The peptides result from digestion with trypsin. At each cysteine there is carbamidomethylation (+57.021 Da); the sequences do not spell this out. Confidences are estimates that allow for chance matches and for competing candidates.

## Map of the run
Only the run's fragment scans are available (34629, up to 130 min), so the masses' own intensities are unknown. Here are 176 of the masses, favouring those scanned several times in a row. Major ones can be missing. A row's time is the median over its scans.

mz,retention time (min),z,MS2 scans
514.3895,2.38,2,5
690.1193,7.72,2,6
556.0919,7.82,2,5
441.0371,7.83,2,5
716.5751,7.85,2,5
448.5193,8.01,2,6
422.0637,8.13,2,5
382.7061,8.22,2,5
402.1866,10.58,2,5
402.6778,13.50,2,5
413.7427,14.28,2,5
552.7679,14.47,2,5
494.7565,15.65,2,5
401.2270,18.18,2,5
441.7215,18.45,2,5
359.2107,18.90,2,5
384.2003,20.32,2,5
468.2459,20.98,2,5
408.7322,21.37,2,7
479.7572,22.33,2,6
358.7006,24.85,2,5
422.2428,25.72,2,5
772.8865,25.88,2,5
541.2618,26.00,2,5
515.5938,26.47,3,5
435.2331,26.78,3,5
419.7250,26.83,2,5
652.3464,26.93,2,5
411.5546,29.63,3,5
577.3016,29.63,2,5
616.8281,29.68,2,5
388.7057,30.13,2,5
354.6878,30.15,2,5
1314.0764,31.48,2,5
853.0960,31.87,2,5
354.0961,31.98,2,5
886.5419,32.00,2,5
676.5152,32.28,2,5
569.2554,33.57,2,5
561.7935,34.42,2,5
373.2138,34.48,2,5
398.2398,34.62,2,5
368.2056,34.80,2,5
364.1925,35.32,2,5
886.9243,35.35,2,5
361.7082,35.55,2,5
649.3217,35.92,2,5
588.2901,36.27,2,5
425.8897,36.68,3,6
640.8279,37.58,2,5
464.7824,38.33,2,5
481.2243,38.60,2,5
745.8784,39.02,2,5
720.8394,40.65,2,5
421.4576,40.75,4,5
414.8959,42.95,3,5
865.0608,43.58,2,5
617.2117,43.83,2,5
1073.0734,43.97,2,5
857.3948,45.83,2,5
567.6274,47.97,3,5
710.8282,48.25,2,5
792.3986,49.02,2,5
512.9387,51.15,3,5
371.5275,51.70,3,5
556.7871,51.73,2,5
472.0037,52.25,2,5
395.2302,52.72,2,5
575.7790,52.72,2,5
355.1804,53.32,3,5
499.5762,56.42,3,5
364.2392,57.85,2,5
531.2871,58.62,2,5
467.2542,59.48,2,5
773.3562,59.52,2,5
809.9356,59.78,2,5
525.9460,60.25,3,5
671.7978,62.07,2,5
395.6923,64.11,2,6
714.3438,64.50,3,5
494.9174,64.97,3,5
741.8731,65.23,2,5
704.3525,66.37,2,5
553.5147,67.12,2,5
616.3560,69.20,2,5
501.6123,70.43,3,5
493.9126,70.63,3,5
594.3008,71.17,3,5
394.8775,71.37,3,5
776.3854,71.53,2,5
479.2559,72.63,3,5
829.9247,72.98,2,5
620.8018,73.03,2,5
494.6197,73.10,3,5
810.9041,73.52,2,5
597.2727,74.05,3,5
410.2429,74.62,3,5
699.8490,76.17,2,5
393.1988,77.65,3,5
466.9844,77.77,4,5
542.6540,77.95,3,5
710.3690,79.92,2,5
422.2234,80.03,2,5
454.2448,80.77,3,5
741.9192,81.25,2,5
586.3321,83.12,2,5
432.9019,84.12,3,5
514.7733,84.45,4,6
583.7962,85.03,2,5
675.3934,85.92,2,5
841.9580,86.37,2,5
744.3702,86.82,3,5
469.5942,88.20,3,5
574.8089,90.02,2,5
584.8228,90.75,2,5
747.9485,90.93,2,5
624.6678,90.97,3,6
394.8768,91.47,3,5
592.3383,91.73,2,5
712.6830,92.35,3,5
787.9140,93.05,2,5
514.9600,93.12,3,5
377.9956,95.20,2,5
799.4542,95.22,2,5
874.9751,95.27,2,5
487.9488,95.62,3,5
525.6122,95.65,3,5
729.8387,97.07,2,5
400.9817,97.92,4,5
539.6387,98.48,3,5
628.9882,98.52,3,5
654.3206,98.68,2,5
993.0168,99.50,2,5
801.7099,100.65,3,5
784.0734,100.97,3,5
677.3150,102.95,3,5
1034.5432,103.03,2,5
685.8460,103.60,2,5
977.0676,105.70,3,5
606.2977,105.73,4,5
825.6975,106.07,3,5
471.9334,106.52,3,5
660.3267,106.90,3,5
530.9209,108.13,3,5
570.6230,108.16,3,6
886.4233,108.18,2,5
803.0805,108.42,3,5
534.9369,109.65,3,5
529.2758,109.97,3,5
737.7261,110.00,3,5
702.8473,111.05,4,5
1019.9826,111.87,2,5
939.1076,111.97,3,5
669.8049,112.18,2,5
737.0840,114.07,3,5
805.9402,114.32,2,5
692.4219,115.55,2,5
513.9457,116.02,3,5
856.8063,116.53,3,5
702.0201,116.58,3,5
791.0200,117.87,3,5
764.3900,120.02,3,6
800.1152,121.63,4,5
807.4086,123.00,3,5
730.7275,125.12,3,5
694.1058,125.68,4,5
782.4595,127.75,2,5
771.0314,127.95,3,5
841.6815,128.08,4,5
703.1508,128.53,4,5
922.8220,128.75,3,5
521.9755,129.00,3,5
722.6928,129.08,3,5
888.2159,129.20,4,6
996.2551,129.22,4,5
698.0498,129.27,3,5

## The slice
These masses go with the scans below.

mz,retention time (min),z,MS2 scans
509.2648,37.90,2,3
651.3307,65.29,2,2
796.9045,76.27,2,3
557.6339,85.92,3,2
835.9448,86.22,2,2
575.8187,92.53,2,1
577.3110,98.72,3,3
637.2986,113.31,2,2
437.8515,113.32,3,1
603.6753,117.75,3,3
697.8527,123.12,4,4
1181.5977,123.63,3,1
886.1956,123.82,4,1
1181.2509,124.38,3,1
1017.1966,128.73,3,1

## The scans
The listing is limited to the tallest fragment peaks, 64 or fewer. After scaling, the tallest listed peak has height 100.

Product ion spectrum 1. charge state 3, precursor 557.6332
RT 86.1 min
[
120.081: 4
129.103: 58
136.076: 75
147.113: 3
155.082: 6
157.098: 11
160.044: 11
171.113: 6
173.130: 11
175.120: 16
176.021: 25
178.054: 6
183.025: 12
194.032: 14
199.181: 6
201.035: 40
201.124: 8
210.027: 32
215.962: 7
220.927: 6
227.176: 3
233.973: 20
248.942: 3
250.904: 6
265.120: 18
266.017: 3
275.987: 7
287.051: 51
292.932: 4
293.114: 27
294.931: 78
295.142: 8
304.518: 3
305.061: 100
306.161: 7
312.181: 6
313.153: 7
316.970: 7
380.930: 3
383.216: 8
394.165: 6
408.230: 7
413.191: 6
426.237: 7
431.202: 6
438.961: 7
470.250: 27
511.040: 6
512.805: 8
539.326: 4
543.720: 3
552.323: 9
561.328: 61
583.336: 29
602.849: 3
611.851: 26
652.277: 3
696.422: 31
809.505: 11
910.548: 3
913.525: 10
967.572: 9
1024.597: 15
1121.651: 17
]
Assignment: GVYETPGGTILLSAHR, 0.99
Matched peaks: imm. Y at 136.076 | y11++ at 561.328 | a2 at 129.103 | y6 at 696.422 | y5 at 583.336 | internal YE at 293.114 | y4 at 470.250 | y12++ at 611.851 | internal YE-CO at 265.120 | y11 at 1121.651 | y1 at 175.120 | y10 at 1024.597 | internal LS-CO at 173.130 | y7 at 809.505 | b2 at 157.098 | y9 at 967.572 | y11-H2O++ at 552.323 | y10++ at 512.805 | y3 at 383.216 | internal LS at 201.124 | internal PGGTI at 426.237 | internal TPGG at 313.153 | internal IL-CO at 199.181 | b4-H2O at 431.202 | internal PG at 155.082 | y2 at 312.181 | internal YET at 394.165 | internal PGGTIL at 539.326 | internal IL at 227.176 | y12-H2O++ at 602.849 | y8 at 910.548

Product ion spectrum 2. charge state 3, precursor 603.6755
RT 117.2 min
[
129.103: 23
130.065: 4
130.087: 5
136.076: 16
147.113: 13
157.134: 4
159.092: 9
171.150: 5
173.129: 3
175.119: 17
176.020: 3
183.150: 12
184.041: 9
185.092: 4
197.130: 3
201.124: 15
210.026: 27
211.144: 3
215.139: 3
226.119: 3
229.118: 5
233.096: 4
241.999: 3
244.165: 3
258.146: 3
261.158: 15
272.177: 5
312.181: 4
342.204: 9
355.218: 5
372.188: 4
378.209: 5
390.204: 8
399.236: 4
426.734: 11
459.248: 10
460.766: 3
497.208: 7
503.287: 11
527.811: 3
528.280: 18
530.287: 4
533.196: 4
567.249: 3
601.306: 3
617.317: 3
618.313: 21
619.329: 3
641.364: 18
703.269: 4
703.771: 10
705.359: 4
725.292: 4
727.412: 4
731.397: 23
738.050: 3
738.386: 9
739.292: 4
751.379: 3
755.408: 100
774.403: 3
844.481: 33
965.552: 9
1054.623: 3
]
Assignment: RIEELNPLLLDIENK, 0.99
Matched peaks: b6 at 755.408 | y7 at 844.481 | y1-H2O at 129.103 | y6 at 731.397 | y5 at 618.313 | b4 at 528.280 | b5 at 641.364 | y2 at 261.158 | internal LD-CO at 201.124 | y1 at 147.113 | internal PL-CO at 183.150 | y4 at 503.287 | b7++ at 426.734 | b8 at 965.552 | b6-NH3 at 738.386 | internal LLD at 342.204 | y3 at 390.204 | y1-NH3 at 130.087 | b6++ at 378.209 | internal LD at 229.118 | y3-H2O at 372.188 | b5-H2O++ at 312.181 | a6 at 727.412 | b3 at 399.236 | internal PL at 211.144 | y9++ at 527.811 | y9 at 1054.623

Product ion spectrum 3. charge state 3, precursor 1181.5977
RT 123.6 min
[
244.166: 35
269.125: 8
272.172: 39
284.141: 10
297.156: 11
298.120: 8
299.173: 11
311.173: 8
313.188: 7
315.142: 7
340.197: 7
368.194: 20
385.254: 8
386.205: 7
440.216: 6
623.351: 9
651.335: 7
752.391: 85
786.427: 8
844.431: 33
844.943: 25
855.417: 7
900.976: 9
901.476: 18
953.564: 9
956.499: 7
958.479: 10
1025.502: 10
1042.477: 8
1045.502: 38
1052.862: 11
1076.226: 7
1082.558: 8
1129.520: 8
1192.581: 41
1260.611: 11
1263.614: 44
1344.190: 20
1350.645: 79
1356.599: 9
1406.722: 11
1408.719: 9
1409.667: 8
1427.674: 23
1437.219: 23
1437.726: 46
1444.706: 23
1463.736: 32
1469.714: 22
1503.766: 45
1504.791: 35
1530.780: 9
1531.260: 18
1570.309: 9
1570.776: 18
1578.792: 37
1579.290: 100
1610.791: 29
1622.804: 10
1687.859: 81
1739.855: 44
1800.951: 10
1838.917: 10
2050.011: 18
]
Assignment: VAGASPWGEGATTLEWQLPSPPPFHQWEQLPK isolated at M+1, 0.90
Matched peaks: y27++ isotope at 1579.290 | y12++ at 752.391 | y14 at 1687.859 | y25++ isotope at 1437.726 | y12 at 1503.766 | y27++ at 1578.792 | y2 at 244.166 | y14++ at 844.431 | y25++ at 1437.219 | b15 at 1427.674 | b5-H2O at 368.194 | y23++ at 1344.190 | y15++ isotope at 901.476 | b4 at 299.173 | y11 at 1406.722 | y15 at 1800.951 | y24++ at 1408.719 | y15++ at 900.976 | b15-H2O at 1409.667 | b7-H2O at 651.335 | b5 at 386.205 | y16-NH3++ at 956.499

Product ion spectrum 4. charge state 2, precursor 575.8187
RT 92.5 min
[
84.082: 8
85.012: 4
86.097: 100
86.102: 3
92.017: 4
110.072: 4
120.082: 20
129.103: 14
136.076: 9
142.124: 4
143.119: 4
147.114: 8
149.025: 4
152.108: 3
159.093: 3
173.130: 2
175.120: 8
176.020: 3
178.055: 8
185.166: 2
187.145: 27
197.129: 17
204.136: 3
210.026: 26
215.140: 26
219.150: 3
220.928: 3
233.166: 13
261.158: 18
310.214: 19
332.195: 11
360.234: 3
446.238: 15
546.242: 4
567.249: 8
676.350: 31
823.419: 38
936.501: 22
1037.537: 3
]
Assignment: LTLFVMNAGGK, 0.99
Matched peaks: imm. L/I at 86.097 | y8 at 823.419 | y7 at 676.350 | a2 at 187.145 | b2 at 215.140 | y9 at 936.501 | imm. F at 120.082 | b3-H2O at 310.214 | y3 at 261.158 | b2-H2O at 197.129 | y5 at 446.238 | y1-H2O at 129.103 | y4 at 332.195 | imm. K-NH3 at 84.082 | y1 at 147.114 | y2 at 204.136

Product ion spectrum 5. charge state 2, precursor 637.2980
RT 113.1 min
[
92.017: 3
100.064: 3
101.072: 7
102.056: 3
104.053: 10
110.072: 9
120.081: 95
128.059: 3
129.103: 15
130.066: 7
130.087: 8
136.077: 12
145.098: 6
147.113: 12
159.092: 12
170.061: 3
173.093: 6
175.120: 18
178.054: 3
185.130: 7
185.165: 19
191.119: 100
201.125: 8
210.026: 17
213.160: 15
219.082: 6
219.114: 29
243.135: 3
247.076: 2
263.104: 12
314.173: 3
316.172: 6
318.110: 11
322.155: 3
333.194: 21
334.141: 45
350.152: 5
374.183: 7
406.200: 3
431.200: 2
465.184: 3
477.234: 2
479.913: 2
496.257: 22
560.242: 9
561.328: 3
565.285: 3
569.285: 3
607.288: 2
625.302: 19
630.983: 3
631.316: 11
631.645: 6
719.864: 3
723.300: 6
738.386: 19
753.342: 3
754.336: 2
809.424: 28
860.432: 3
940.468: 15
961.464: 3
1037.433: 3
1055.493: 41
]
Assignment: AFDMALEYWK, 0.99
Matched peaks: a2 at 191.119 | imm. F at 120.081 | b3 at 334.141 | y8 at 1055.493 | b2 at 219.114 | y6 at 809.424 | y3 at 496.257 | y2 at 333.194 | y4 at 625.302 | y5 at 738.386 | y7 at 940.468 | y1-H2O at 129.103 | imm. Y at 136.077 | internal FD at 263.104 | y1 at 147.113 | imm. W at 159.092 | imm. M at 104.053 | y1-NH3 at 130.087 | internal AL at 185.130 | internal MAL at 316.172 | internal DM-CO at 219.082 | internal YW at 350.152 | imm. E at 102.056 | internal LE at 243.135 | internal ALE at 314.173 | internal LEY at 406.200 | b4 at 465.184 | internal YW-CO at 322.155 | internal DM at 247.076 | internal ALEY at 477.234 | y4-H2O at 607.288 | internal DMAL at 431.200

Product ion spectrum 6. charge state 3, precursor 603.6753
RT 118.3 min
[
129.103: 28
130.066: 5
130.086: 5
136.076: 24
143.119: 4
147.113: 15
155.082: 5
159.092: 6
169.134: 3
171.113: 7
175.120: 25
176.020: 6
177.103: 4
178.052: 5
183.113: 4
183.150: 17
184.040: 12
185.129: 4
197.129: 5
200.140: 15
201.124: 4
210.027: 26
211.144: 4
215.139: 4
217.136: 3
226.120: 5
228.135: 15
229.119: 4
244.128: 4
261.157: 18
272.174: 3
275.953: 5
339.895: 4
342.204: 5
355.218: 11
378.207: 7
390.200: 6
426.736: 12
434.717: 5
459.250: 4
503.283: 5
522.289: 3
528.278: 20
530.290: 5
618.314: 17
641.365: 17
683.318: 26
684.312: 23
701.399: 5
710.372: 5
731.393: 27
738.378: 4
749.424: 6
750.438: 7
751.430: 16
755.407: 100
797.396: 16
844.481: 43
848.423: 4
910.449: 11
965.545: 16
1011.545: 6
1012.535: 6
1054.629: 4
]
Same precursor as scan 2. Recurring here: scan 2's y1, y2, y3, y4, y5, y6, y7 and y9.
Assignment: RIEELNPLLLDIENK, 0.99
Matched peaks: b6 at 755.407 | y7 at 844.481 | y1-H2O at 129.103 | y6 at 731.393 | b4 at 528.278 | y2 at 261.157 | b5 at 641.365 | y5 at 618.314 | internal PL-CO at 183.150 | b8 at 965.545 | internal LN-CO at 200.140 | internal LN at 228.135 | y1 at 147.113 | b7++ at 426.736 | b6++ at 378.207 | y3 at 390.200 | y1-NH3 at 130.086 | y4 at 503.283 | internal LLD at 342.204 | b6-NH3 at 738.378 | y9 at 1054.629 | internal LD at 229.119 | y2-NH3 at 244.128 | internal LD-CO at 201.124 | internal PL at 211.144

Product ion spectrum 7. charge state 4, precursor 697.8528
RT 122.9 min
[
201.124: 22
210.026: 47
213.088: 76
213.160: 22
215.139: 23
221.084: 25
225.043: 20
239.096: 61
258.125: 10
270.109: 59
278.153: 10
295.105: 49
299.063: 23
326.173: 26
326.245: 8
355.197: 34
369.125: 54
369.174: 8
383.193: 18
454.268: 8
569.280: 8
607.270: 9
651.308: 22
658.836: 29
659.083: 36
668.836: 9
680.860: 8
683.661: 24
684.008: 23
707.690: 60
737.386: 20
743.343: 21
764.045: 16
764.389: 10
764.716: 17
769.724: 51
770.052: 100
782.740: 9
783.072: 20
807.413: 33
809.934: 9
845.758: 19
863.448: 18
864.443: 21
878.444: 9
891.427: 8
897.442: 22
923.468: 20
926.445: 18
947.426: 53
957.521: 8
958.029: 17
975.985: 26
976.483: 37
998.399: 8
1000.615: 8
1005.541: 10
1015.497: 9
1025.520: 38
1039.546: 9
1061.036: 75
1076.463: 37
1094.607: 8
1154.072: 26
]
Assignment: VGPDLWAVVNRPIASHEGFSYSGAMK, 0.90
Matched peaks: y21+++ isotope at 770.052 | y20++ at 1061.036 | y20+++ at 707.690 | internal GPD at 270.109 | y9 at 947.426 | y21+++ at 769.724 | y19++ at 1025.520 | y18++ isotope at 976.483 | y10 at 1076.463 | y24++++ isotope at 659.083 | y22+++ at 807.413 | y24++++ at 658.836 | y21++ at 1154.072 | y18++ at 975.985 | internal PDL at 326.173 | y19+++ at 684.008 | y7 at 743.343 | y23+++ at 845.758 | internal GPDL at 383.193 | y17++ at 926.445 | y2 at 278.153 | y11++ at 607.270 | b4 at 369.174

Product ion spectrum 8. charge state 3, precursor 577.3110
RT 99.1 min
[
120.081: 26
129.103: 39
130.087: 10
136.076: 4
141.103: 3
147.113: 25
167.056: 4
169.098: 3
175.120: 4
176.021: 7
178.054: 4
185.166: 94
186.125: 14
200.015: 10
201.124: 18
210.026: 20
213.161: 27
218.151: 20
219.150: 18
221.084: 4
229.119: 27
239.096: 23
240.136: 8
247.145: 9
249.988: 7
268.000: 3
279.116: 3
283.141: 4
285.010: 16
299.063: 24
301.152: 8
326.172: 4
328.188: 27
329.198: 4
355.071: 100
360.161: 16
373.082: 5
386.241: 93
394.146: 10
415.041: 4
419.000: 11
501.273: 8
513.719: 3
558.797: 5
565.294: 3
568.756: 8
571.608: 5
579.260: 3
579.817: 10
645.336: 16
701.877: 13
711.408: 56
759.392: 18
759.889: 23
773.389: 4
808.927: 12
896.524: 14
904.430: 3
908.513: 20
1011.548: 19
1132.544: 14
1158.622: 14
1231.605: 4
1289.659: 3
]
Assignment: IVDLMFDGKPIDPAAK, 0.99
Matched peaks: a2 at 185.166 | y4 at 386.241 | y7 at 711.408 | y1-H2O at 129.103 | b3 at 328.188 | internal DL at 229.119 | b2 at 213.161 | imm. F at 120.081 | y1 at 147.113 | y14++ isotope at 759.889 | y2 at 218.151 | y10 at 1011.548 | y2-NH3 at 201.124 | y14++ at 759.392 | internal DLM at 360.161 | y12++ at 645.336 | y11 at 1158.622 | internal GK at 186.125 | y9 at 896.524 | y13++ at 701.877 | y15++ at 808.927 | y11++ at 579.817 | y1-NH3 at 130.087 | internal MFD at 394.146 | y5 at 501.273 | internal DGK at 301.152 | internal PAA at 240.136 | b10++ at 558.797 | internal PID at 326.172 | y12 at 1289.659 | internal MF at 279.116 | internal PA at 169.098 | internal PA-CO at 141.103

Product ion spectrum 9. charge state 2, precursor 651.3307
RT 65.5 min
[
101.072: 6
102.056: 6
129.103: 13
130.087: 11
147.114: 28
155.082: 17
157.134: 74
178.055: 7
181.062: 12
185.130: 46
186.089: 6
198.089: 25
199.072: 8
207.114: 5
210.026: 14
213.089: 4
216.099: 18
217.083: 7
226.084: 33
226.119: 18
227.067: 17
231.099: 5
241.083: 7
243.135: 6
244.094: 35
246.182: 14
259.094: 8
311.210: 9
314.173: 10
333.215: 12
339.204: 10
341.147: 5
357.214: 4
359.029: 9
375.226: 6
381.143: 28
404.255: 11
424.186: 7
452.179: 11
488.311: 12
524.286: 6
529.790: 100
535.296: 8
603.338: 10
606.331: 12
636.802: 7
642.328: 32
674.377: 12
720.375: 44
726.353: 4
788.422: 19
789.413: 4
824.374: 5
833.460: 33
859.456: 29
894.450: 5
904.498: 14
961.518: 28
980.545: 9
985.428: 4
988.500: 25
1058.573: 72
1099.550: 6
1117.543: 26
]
Assignment: QDPGAINAMASVK, 0.99
Matched peaks: y11++ at 529.790 | internal AI-CO at 157.134 | y11 at 1058.573 | internal AI at 185.130 | y7 at 720.375 | b2 at 244.094 | y8 at 833.460 | b2-H2O at 226.084 | precursor-H2O++ at 642.328 | b4-NH3 at 381.143 | y1 at 147.114 | y10 at 961.518 | internal PGA at 226.119 | a2 at 216.099 | internal PG at 155.082 | b2-NH3 at 227.067 | y2 at 246.182 | y9 at 904.498 | y1-H2O at 129.103 | y6 at 606.331 | y3 at 333.215 | b5-NH3 at 452.179 | y1-NH3 at 130.087 | y4 at 404.255 | internal PGAI at 339.204 | y5 at 535.296 | internal NA at 186.089 | internal PGAINA at 524.286 | a1 at 101.072 | b3 at 341.147 | internal DP at 213.089

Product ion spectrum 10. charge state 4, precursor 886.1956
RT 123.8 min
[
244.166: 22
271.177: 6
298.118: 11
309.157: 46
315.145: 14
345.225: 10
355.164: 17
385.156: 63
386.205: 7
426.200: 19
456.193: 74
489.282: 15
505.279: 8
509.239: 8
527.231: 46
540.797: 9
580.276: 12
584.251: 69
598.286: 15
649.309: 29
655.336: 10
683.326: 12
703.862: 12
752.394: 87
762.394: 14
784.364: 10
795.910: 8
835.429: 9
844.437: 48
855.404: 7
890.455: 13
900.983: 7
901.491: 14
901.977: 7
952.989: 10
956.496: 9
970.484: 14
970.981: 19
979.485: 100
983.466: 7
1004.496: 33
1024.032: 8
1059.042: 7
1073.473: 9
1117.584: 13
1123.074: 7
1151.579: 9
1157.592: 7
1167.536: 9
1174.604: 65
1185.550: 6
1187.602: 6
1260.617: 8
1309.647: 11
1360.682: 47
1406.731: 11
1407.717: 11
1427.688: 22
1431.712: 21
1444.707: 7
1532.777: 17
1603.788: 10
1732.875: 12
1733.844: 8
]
Assignment: VAGASPWGEGATTLEWQLPSPPPFHQWEQLPK, 0.90
Matched peaks: y12++ at 752.394 | y14++ at 844.437 | internal PWGEG at 527.231 | b15 at 1427.688 | y2 at 244.166 | y15++ isotope at 901.491 | y11++ at 703.862 | y11 at 1406.731 | y10++ at 655.336 | y16-NH3++ at 956.496 | y14-H2O++ at 835.429 | b13-H2O at 1167.536 | y13++ at 795.910 | b11 at 983.466 | b5 at 386.205 | y15++ at 900.983 | b9 at 855.404 | b13 at 1185.550

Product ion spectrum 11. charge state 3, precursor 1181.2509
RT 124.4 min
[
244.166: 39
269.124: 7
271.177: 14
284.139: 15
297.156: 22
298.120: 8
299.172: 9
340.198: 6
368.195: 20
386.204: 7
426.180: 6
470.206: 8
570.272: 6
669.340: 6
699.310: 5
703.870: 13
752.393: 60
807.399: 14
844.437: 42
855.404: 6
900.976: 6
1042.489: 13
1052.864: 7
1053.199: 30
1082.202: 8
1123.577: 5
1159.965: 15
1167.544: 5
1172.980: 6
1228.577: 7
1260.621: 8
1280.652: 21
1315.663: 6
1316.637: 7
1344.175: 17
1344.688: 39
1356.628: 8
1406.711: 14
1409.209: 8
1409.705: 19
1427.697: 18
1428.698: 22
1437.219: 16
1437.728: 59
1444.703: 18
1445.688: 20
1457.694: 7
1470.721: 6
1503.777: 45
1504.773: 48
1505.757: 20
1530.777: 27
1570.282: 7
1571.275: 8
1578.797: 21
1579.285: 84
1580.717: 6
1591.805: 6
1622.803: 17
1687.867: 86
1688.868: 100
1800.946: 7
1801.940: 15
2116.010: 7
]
Same neutral mass as scan 10, in a different charge state. Recurring here: scan 10's b9, b15, y2, y11, y11++, y12++, y14++ and y15++.
Assignment: VAGASPWGEGATTLEWQLPSPPPFHQWEQLPK, 0.90
Matched peaks: y14 isotope at 1688.868 | y14 at 1687.867 | y12++ at 752.393 | y12 isotope at 1504.773 | y12 at 1503.777 | y14++ at 844.437 | y2 at 244.166 | y23++ isotope at 1344.688 | y25-NH3++ at 1428.698 | y27++ at 1578.797 | b5-H2O at 368.195 | b15 at 1427.697 | y23++ at 1344.175 | y25++ at 1437.219 | internal PW at 284.139 | y11 at 1406.711 | a4 at 271.177 | y11++ at 703.870 | b4 at 299.172 | internal PWGE at 470.206 | b5 at 386.204 | y27-NH3++ at 1570.282 | y15 at 1800.946 | y15++ at 900.976 | b7 at 669.340 | y22++ at 1315.663 | b9 at 855.404 | b13-H2O at 1167.544

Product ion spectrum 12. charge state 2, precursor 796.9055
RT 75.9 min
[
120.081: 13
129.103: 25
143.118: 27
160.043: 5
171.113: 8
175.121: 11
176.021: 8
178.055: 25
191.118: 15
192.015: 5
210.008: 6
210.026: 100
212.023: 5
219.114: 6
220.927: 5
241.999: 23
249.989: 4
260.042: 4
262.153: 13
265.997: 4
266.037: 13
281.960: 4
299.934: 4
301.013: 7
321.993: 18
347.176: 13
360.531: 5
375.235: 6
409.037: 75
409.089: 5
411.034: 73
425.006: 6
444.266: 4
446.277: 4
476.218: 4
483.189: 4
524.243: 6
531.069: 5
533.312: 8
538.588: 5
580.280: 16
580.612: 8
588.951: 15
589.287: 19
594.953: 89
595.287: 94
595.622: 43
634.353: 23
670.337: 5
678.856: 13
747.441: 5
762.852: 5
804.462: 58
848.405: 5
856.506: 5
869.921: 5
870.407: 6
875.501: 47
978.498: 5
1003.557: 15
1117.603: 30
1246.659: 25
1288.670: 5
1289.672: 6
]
Assignment: AFQENQAGLTSALSR, 0.99
Matched peaks: y8 at 804.462 | y9 at 875.501 | y11 at 1117.603 | y12 at 1246.659 | y6 at 634.353 | y10 at 1003.557 | a2 at 191.118 | b3 at 347.176 | y13-H2O++ at 678.856 | imm. F at 120.081 | y2 at 262.153 | y1 at 175.121 | y5 at 533.312 | y3 at 375.235 | b2 at 219.114 | y7 at 747.441 | b4 at 476.218 | y4 at 446.277

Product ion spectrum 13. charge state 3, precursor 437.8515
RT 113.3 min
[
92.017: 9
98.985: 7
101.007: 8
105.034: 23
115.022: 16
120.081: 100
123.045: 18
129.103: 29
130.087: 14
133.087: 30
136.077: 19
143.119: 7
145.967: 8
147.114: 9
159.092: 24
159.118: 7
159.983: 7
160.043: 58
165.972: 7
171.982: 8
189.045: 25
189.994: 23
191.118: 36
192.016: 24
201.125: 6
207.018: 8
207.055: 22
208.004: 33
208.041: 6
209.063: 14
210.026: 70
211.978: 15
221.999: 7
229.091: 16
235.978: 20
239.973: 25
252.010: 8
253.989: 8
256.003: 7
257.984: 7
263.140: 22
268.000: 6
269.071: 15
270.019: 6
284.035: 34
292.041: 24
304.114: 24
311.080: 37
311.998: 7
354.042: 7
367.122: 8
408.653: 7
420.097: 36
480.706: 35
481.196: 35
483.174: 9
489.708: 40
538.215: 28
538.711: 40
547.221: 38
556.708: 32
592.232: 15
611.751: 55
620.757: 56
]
Assignment: none found

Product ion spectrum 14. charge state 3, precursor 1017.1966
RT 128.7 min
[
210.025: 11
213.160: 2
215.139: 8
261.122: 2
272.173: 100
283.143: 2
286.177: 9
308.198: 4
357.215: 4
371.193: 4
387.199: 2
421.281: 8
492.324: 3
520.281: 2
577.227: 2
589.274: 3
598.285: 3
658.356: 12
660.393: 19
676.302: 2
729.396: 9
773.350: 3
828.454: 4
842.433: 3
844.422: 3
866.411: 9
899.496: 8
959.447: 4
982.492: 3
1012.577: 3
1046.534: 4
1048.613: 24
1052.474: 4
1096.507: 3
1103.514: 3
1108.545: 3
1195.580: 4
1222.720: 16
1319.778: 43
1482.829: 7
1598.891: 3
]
Assignment: TIAAYSPYDNVAALDYPPILAVAGLTDPR isolated at M+2, 0.99
Matched peaks: y2 at 272.173 | y13 at 1319.778 | y13++ at 660.393 | y12 at 1222.720 | y6 at 658.356 | b3 at 286.177 | y7 at 729.396 | b2 at 215.139 | y9 at 899.496 | internal PPIL at 421.281 | y14 at 1482.829 | internal PPI at 308.198 | b11 at 1195.580 | internal AALD at 371.193 | y8 at 828.454 | b4 at 357.215 | y10 at 1012.577 | b10 at 1096.507 | internal PPILA at 492.324 | y3 at 387.199 | internal PY at 261.122 | b5 at 520.281

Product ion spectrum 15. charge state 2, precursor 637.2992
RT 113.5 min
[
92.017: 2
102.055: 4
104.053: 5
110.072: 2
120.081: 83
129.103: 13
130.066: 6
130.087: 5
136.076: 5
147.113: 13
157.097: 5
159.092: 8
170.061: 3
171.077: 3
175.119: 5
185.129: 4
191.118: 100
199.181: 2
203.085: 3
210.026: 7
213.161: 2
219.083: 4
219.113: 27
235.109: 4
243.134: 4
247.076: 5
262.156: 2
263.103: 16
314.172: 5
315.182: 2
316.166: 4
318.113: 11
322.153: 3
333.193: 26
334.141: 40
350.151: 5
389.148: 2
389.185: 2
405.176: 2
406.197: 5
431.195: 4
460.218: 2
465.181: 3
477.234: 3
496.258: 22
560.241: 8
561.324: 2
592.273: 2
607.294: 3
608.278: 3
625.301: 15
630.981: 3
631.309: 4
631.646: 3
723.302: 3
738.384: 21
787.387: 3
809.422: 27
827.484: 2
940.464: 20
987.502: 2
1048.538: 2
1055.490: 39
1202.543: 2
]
The same precursor as scan 5 and at about the same time. Shared peaks include that scan's y1, y2, y3, y4, y5, y6, y7 and y8.
Assignment: AFDMALEYWK, 0.99
Matched peaks: a2 at 191.118 | imm. F at 120.081 | b3 at 334.141 | y8 at 1055.490 | b2 at 219.113 | y6 at 809.422 | y2 at 333.193 | y3 at 496.258 | y5 at 738.384 | y7 at 940.464 | internal FD at 263.103 | y4 at 625.301 | y1-H2O at 129.103 | y1 at 147.113 | internal DMA at 318.113 | imm. W at 159.092 | y1-NH3 at 130.087 | imm. M at 104.053 | internal ALE at 314.172 | internal LEY at 406.197 | internal DM at 247.076 | internal YW at 350.151 | imm. Y at 136.076 | internal LE at 243.134 | internal DM-CO at 219.083 | internal DMAL at 431.195 | imm. E at 102.055 | internal AL at 185.129 | y2-NH3 at 316.166 | internal FD-CO at 235.109 | internal ALEY at 477.234 | y4-H2O at 607.294 | internal MA at 203.085 | b4 at 465.181 | internal YW-CO at 322.153 | y4-NH3 at 608.278 | y2-H2O at 315.182

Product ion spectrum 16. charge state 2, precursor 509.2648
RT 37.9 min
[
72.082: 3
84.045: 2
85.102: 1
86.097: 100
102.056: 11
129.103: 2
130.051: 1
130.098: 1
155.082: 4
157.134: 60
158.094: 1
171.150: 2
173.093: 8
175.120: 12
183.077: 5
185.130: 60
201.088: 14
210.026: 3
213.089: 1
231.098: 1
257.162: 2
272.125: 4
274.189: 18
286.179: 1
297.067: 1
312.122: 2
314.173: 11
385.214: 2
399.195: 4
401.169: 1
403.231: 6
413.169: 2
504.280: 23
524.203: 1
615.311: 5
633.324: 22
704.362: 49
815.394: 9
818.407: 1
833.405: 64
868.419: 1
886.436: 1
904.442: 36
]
Assignment: LAEAETEVR, 0.99
Matched peaks: imm. L/I at 86.097 | y7 at 833.405 | a2 at 157.134 | b2 at 185.130 | y6 at 704.362 | y8 at 904.442 | y4 at 504.280 | y5 at 633.324 | y2 at 274.189 | internal AE at 201.088 | y1 at 175.120 | b3 at 314.173 | imm. E at 102.056 | y7-H2O at 815.394 | internal AE-CO at 173.093 | y3 at 403.231 | internal AE-H2O at 183.077 | internal AEA at 272.125 | imm. V at 72.082 | imm. E-H2O at 84.045 | b4 at 385.214 | y2-NH3 at 257.162 | a3 at 286.179 | internal ET-H2O at 213.089 | internal AEAE at 401.169 | y8-H2O at 886.436 | internal ET at 231.098 | y1-NH3 at 158.094

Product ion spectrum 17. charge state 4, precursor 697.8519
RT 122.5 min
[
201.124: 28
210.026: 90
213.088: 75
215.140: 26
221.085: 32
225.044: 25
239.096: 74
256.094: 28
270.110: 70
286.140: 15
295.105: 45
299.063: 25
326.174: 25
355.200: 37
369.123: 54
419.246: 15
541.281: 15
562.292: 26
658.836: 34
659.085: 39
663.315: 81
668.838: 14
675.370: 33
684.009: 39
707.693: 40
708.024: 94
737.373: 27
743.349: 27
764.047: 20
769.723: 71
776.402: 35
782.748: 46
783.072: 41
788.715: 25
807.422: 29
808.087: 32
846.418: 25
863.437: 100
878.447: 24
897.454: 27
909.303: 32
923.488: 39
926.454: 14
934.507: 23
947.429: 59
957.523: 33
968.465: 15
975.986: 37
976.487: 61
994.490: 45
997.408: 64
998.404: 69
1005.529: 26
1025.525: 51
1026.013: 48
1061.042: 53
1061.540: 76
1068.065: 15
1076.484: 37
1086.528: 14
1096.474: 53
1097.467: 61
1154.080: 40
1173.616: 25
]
The same precursor as scan 7 and at about the same time. The peaks in common include scan 7's y19++, y19+++, y20++, y20+++, y21++, y21+++, y22+++ and y24++++.
Assignment: VGPDLWAVVNRPIASHEGFSYSGAMK, 0.90
Matched peaks: y20+++ isotope at 708.024 | y20++ isotope at 1061.540 | y21+++ at 769.723 | y18++ isotope at 976.487 | y9 at 947.429 | y20++ at 1061.042 | y19++ at 1025.525 | y21++ at 1154.080 | y20+++ at 707.693 | y19+++ at 684.009 | y24++++ isotope at 659.085 | y10 at 1076.484 | y18++ at 975.986 | y24++++ at 658.836 | y22+++ at 807.422 | y7 at 743.349 | y17++ at 926.454

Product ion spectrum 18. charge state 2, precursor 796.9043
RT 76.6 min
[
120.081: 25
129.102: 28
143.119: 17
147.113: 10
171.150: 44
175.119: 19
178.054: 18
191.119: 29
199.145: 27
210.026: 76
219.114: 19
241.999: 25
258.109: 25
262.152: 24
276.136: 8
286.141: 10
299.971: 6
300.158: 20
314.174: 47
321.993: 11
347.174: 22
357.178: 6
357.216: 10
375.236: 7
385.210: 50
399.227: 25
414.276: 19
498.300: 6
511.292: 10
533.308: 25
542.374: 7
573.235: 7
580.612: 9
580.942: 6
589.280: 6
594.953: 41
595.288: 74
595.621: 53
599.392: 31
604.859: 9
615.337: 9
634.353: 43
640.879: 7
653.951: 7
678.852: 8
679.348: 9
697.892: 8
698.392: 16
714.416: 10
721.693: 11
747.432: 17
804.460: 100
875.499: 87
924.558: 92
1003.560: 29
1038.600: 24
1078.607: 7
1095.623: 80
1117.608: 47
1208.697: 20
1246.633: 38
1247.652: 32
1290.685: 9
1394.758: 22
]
The same precursor as scan 12. The peaks in common include scan 12's y5, y6, y7, y8, y9, y10, y11 and y12.
Assignment: AFQENQAGLTSALSR, 0.99
Matched peaks: y8 at 804.460 | y9 at 875.499 | y11 at 1117.608 | y6 at 634.353 | y12 at 1246.633 | y10 at 1003.560 | a2 at 191.119 | y5 at 533.308 | imm. F at 120.081 | y2 at 262.152 | b3 at 347.174 | y1 at 175.119 | b2 at 219.114 | y7 at 747.432 | y13-NH3++ at 679.348 | y13-H2O++ at 678.852 | b5-NH3 at 573.235 | y3 at 375.236
Apparently also in the isolation window: VVDALGNPIDGKGPIK (2+), giving y1 at 147.113 | b2 at 199.145 | b3 at 314.174 | b4 at 385.210 | y4 at 414.276 | y6 at 599.392 | y7 at 714.416 | y9 at 924.558 | y10 at 1038.600 | y11 at 1095.623 | y12 at 1208.697

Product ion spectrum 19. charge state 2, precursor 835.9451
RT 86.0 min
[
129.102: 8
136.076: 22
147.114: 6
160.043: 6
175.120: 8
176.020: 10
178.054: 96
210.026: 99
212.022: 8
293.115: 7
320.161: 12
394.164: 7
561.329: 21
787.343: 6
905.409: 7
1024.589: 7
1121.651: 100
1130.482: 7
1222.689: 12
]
Same neutral mass as scan 1, at another charge and at about the same time. Recurring here: that scan's y1, y10, y11 and y11++.
Assignment: GVYETPGGTILLSAHR, 0.90
Matched peaks: y11 at 1121.651 | imm. Y at 136.076 | y11++ at 561.329 | y12 at 1222.689 | b3 at 320.161 | y1 at 175.120 | a2 at 129.102 | y10 at 1024.589 | internal YE at 293.115 | internal YET at 394.164

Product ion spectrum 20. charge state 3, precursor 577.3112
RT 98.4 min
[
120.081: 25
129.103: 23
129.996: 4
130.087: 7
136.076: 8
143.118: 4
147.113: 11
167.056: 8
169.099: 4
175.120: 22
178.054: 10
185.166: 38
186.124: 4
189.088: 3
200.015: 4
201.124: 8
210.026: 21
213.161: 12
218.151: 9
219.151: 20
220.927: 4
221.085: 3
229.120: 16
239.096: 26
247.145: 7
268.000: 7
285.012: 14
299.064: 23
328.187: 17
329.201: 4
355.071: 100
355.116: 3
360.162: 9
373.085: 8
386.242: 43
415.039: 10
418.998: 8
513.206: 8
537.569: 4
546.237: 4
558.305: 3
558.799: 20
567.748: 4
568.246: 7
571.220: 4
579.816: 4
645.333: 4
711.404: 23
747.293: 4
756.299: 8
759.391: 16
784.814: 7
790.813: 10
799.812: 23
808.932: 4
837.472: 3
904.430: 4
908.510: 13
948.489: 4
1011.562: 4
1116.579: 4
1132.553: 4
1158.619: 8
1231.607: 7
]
Same precursor as scan 8. The peaks in common include scan 8's y4, y7, y10, y11, y11++, y12++, y14++ and y15++.
Assignment: IVDLMFDGKPIDPAAK, 0.99
Matched peaks: y4 at 386.242 | a2 at 185.166 | imm. F at 120.081 | y7 at 711.404 | y1-H2O at 129.103 | b10++ at 558.799 | b3 at 328.187 | y14++ at 759.391 | b2 at 213.161 | y1 at 147.113 | y2 at 218.151 | internal DLM at 360.162 | y2-NH3 at 201.124 | y11 at 1158.619 | y1-NH3 at 130.087 | y15++ at 808.932 | b10 at 1116.579 | y10 at 1011.562 | y12++ at 645.333 | y11++ at 579.816

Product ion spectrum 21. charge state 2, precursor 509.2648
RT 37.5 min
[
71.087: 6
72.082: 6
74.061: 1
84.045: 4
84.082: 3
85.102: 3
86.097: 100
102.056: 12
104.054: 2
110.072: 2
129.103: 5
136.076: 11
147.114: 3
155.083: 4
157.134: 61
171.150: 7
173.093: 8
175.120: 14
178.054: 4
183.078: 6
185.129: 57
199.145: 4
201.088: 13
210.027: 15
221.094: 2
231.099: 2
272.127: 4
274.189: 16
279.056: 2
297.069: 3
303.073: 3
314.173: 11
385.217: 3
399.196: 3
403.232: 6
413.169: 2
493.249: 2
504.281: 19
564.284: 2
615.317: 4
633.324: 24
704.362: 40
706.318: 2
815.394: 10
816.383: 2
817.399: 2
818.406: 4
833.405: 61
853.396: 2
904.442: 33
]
Same precursor as scan 16 and at about the same time. Recurring here: scan 16's y1, y2, y3, y4, y5, y6, y7 and y8.
Assignment: LAEAETEVR, 0.99
Matched peaks: imm. L/I at 86.097 | a2 at 157.134 | y7 at 833.405 | b2 at 185.129 | y6 at 704.362 | y8 at 904.442 | y5 at 633.324 | y4 at 504.281 | y2 at 274.189 | y1 at 175.120 | internal AE at 201.088 | imm. E at 102.056 | b3 at 314.173 | y7-H2O at 815.394 | internal AE-CO at 173.093 | imm. V at 72.082 | y3 at 403.232 | internal AE-H2O at 183.078 | internal AEA at 272.127 | y5-H2O at 615.317 | imm. E-H2O at 84.045 | y3-H2O at 385.217 | y7-NH3 at 816.383 | internal ET at 231.099 | imm. T at 74.061

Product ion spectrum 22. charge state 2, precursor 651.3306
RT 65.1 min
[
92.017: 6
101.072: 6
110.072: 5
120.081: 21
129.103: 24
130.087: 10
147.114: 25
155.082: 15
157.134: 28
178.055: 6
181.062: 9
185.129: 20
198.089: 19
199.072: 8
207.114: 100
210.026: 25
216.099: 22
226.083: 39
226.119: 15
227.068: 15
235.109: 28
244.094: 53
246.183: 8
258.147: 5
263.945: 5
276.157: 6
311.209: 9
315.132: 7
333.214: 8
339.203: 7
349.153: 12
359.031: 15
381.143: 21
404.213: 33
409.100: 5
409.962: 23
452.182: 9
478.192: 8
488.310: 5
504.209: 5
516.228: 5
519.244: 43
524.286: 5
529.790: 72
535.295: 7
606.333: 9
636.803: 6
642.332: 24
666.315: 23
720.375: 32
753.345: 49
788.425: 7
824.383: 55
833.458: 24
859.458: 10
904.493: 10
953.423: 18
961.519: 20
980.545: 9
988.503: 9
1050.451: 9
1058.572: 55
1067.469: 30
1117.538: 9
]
The same precursor as scan 9 and at about the same time. Recurring here: that scan's y5, y6, y7, y8, y9, y10, y11 and y11++.
Assignment: QDPGAINAMASVK, 0.99
Matched peaks: y11++ at 529.790 | y11 at 1058.572 | b2 at 244.094 | b2-H2O at 226.083 | y7 at 720.375 | y1 at 147.114 | y1-H2O at 129.103 | y8 at 833.458 | precursor-H2O++ at 642.332 | a2 at 216.099 | b4-NH3 at 381.143 | y10 at 961.519 | internal PGA at 226.119 | b2-NH3 at 227.068 | y9 at 904.493 | y1-NH3 at 130.087 | y6 at 606.333 | b5-NH3 at 452.182 | y3 at 333.214 | y2 at 246.183 | internal PGAI at 339.203 | y5 at 535.295 | a1 at 101.072 | internal ASV at 258.147 | internal PGAINA at 524.286

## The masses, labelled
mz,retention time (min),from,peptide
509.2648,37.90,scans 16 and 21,LAEAETEVR
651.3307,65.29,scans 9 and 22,QDPGAINAMASVK
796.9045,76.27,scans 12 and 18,AFQENQAGLTSALSR
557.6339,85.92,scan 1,GVYETPGGTILLSAHR
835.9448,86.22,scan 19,GVYETPGGTILLSAHR
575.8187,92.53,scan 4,LTLFVMNAGGK
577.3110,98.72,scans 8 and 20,IVDLMFDGKPIDPAAK
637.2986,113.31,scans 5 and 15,AFDMALEYWK
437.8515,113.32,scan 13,unknown
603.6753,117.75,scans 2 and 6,RIEELNPLLLDIENK
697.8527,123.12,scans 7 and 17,VGPDLWAVVNRPIASHEGFSYSGAMK
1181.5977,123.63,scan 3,VAGASPWGEGATTLEWQLPSPPPFHQWEQLPK isolated at M+1
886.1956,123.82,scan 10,VAGASPWGEGATTLEWQLPSPPPFHQWEQLPK
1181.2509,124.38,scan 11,VAGASPWGEGATTLEWQLPSPPPFHQWEQLPK
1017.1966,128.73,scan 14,TIAAYSPYDNVAALDYPPILAVAGLTDPR isolated at M+2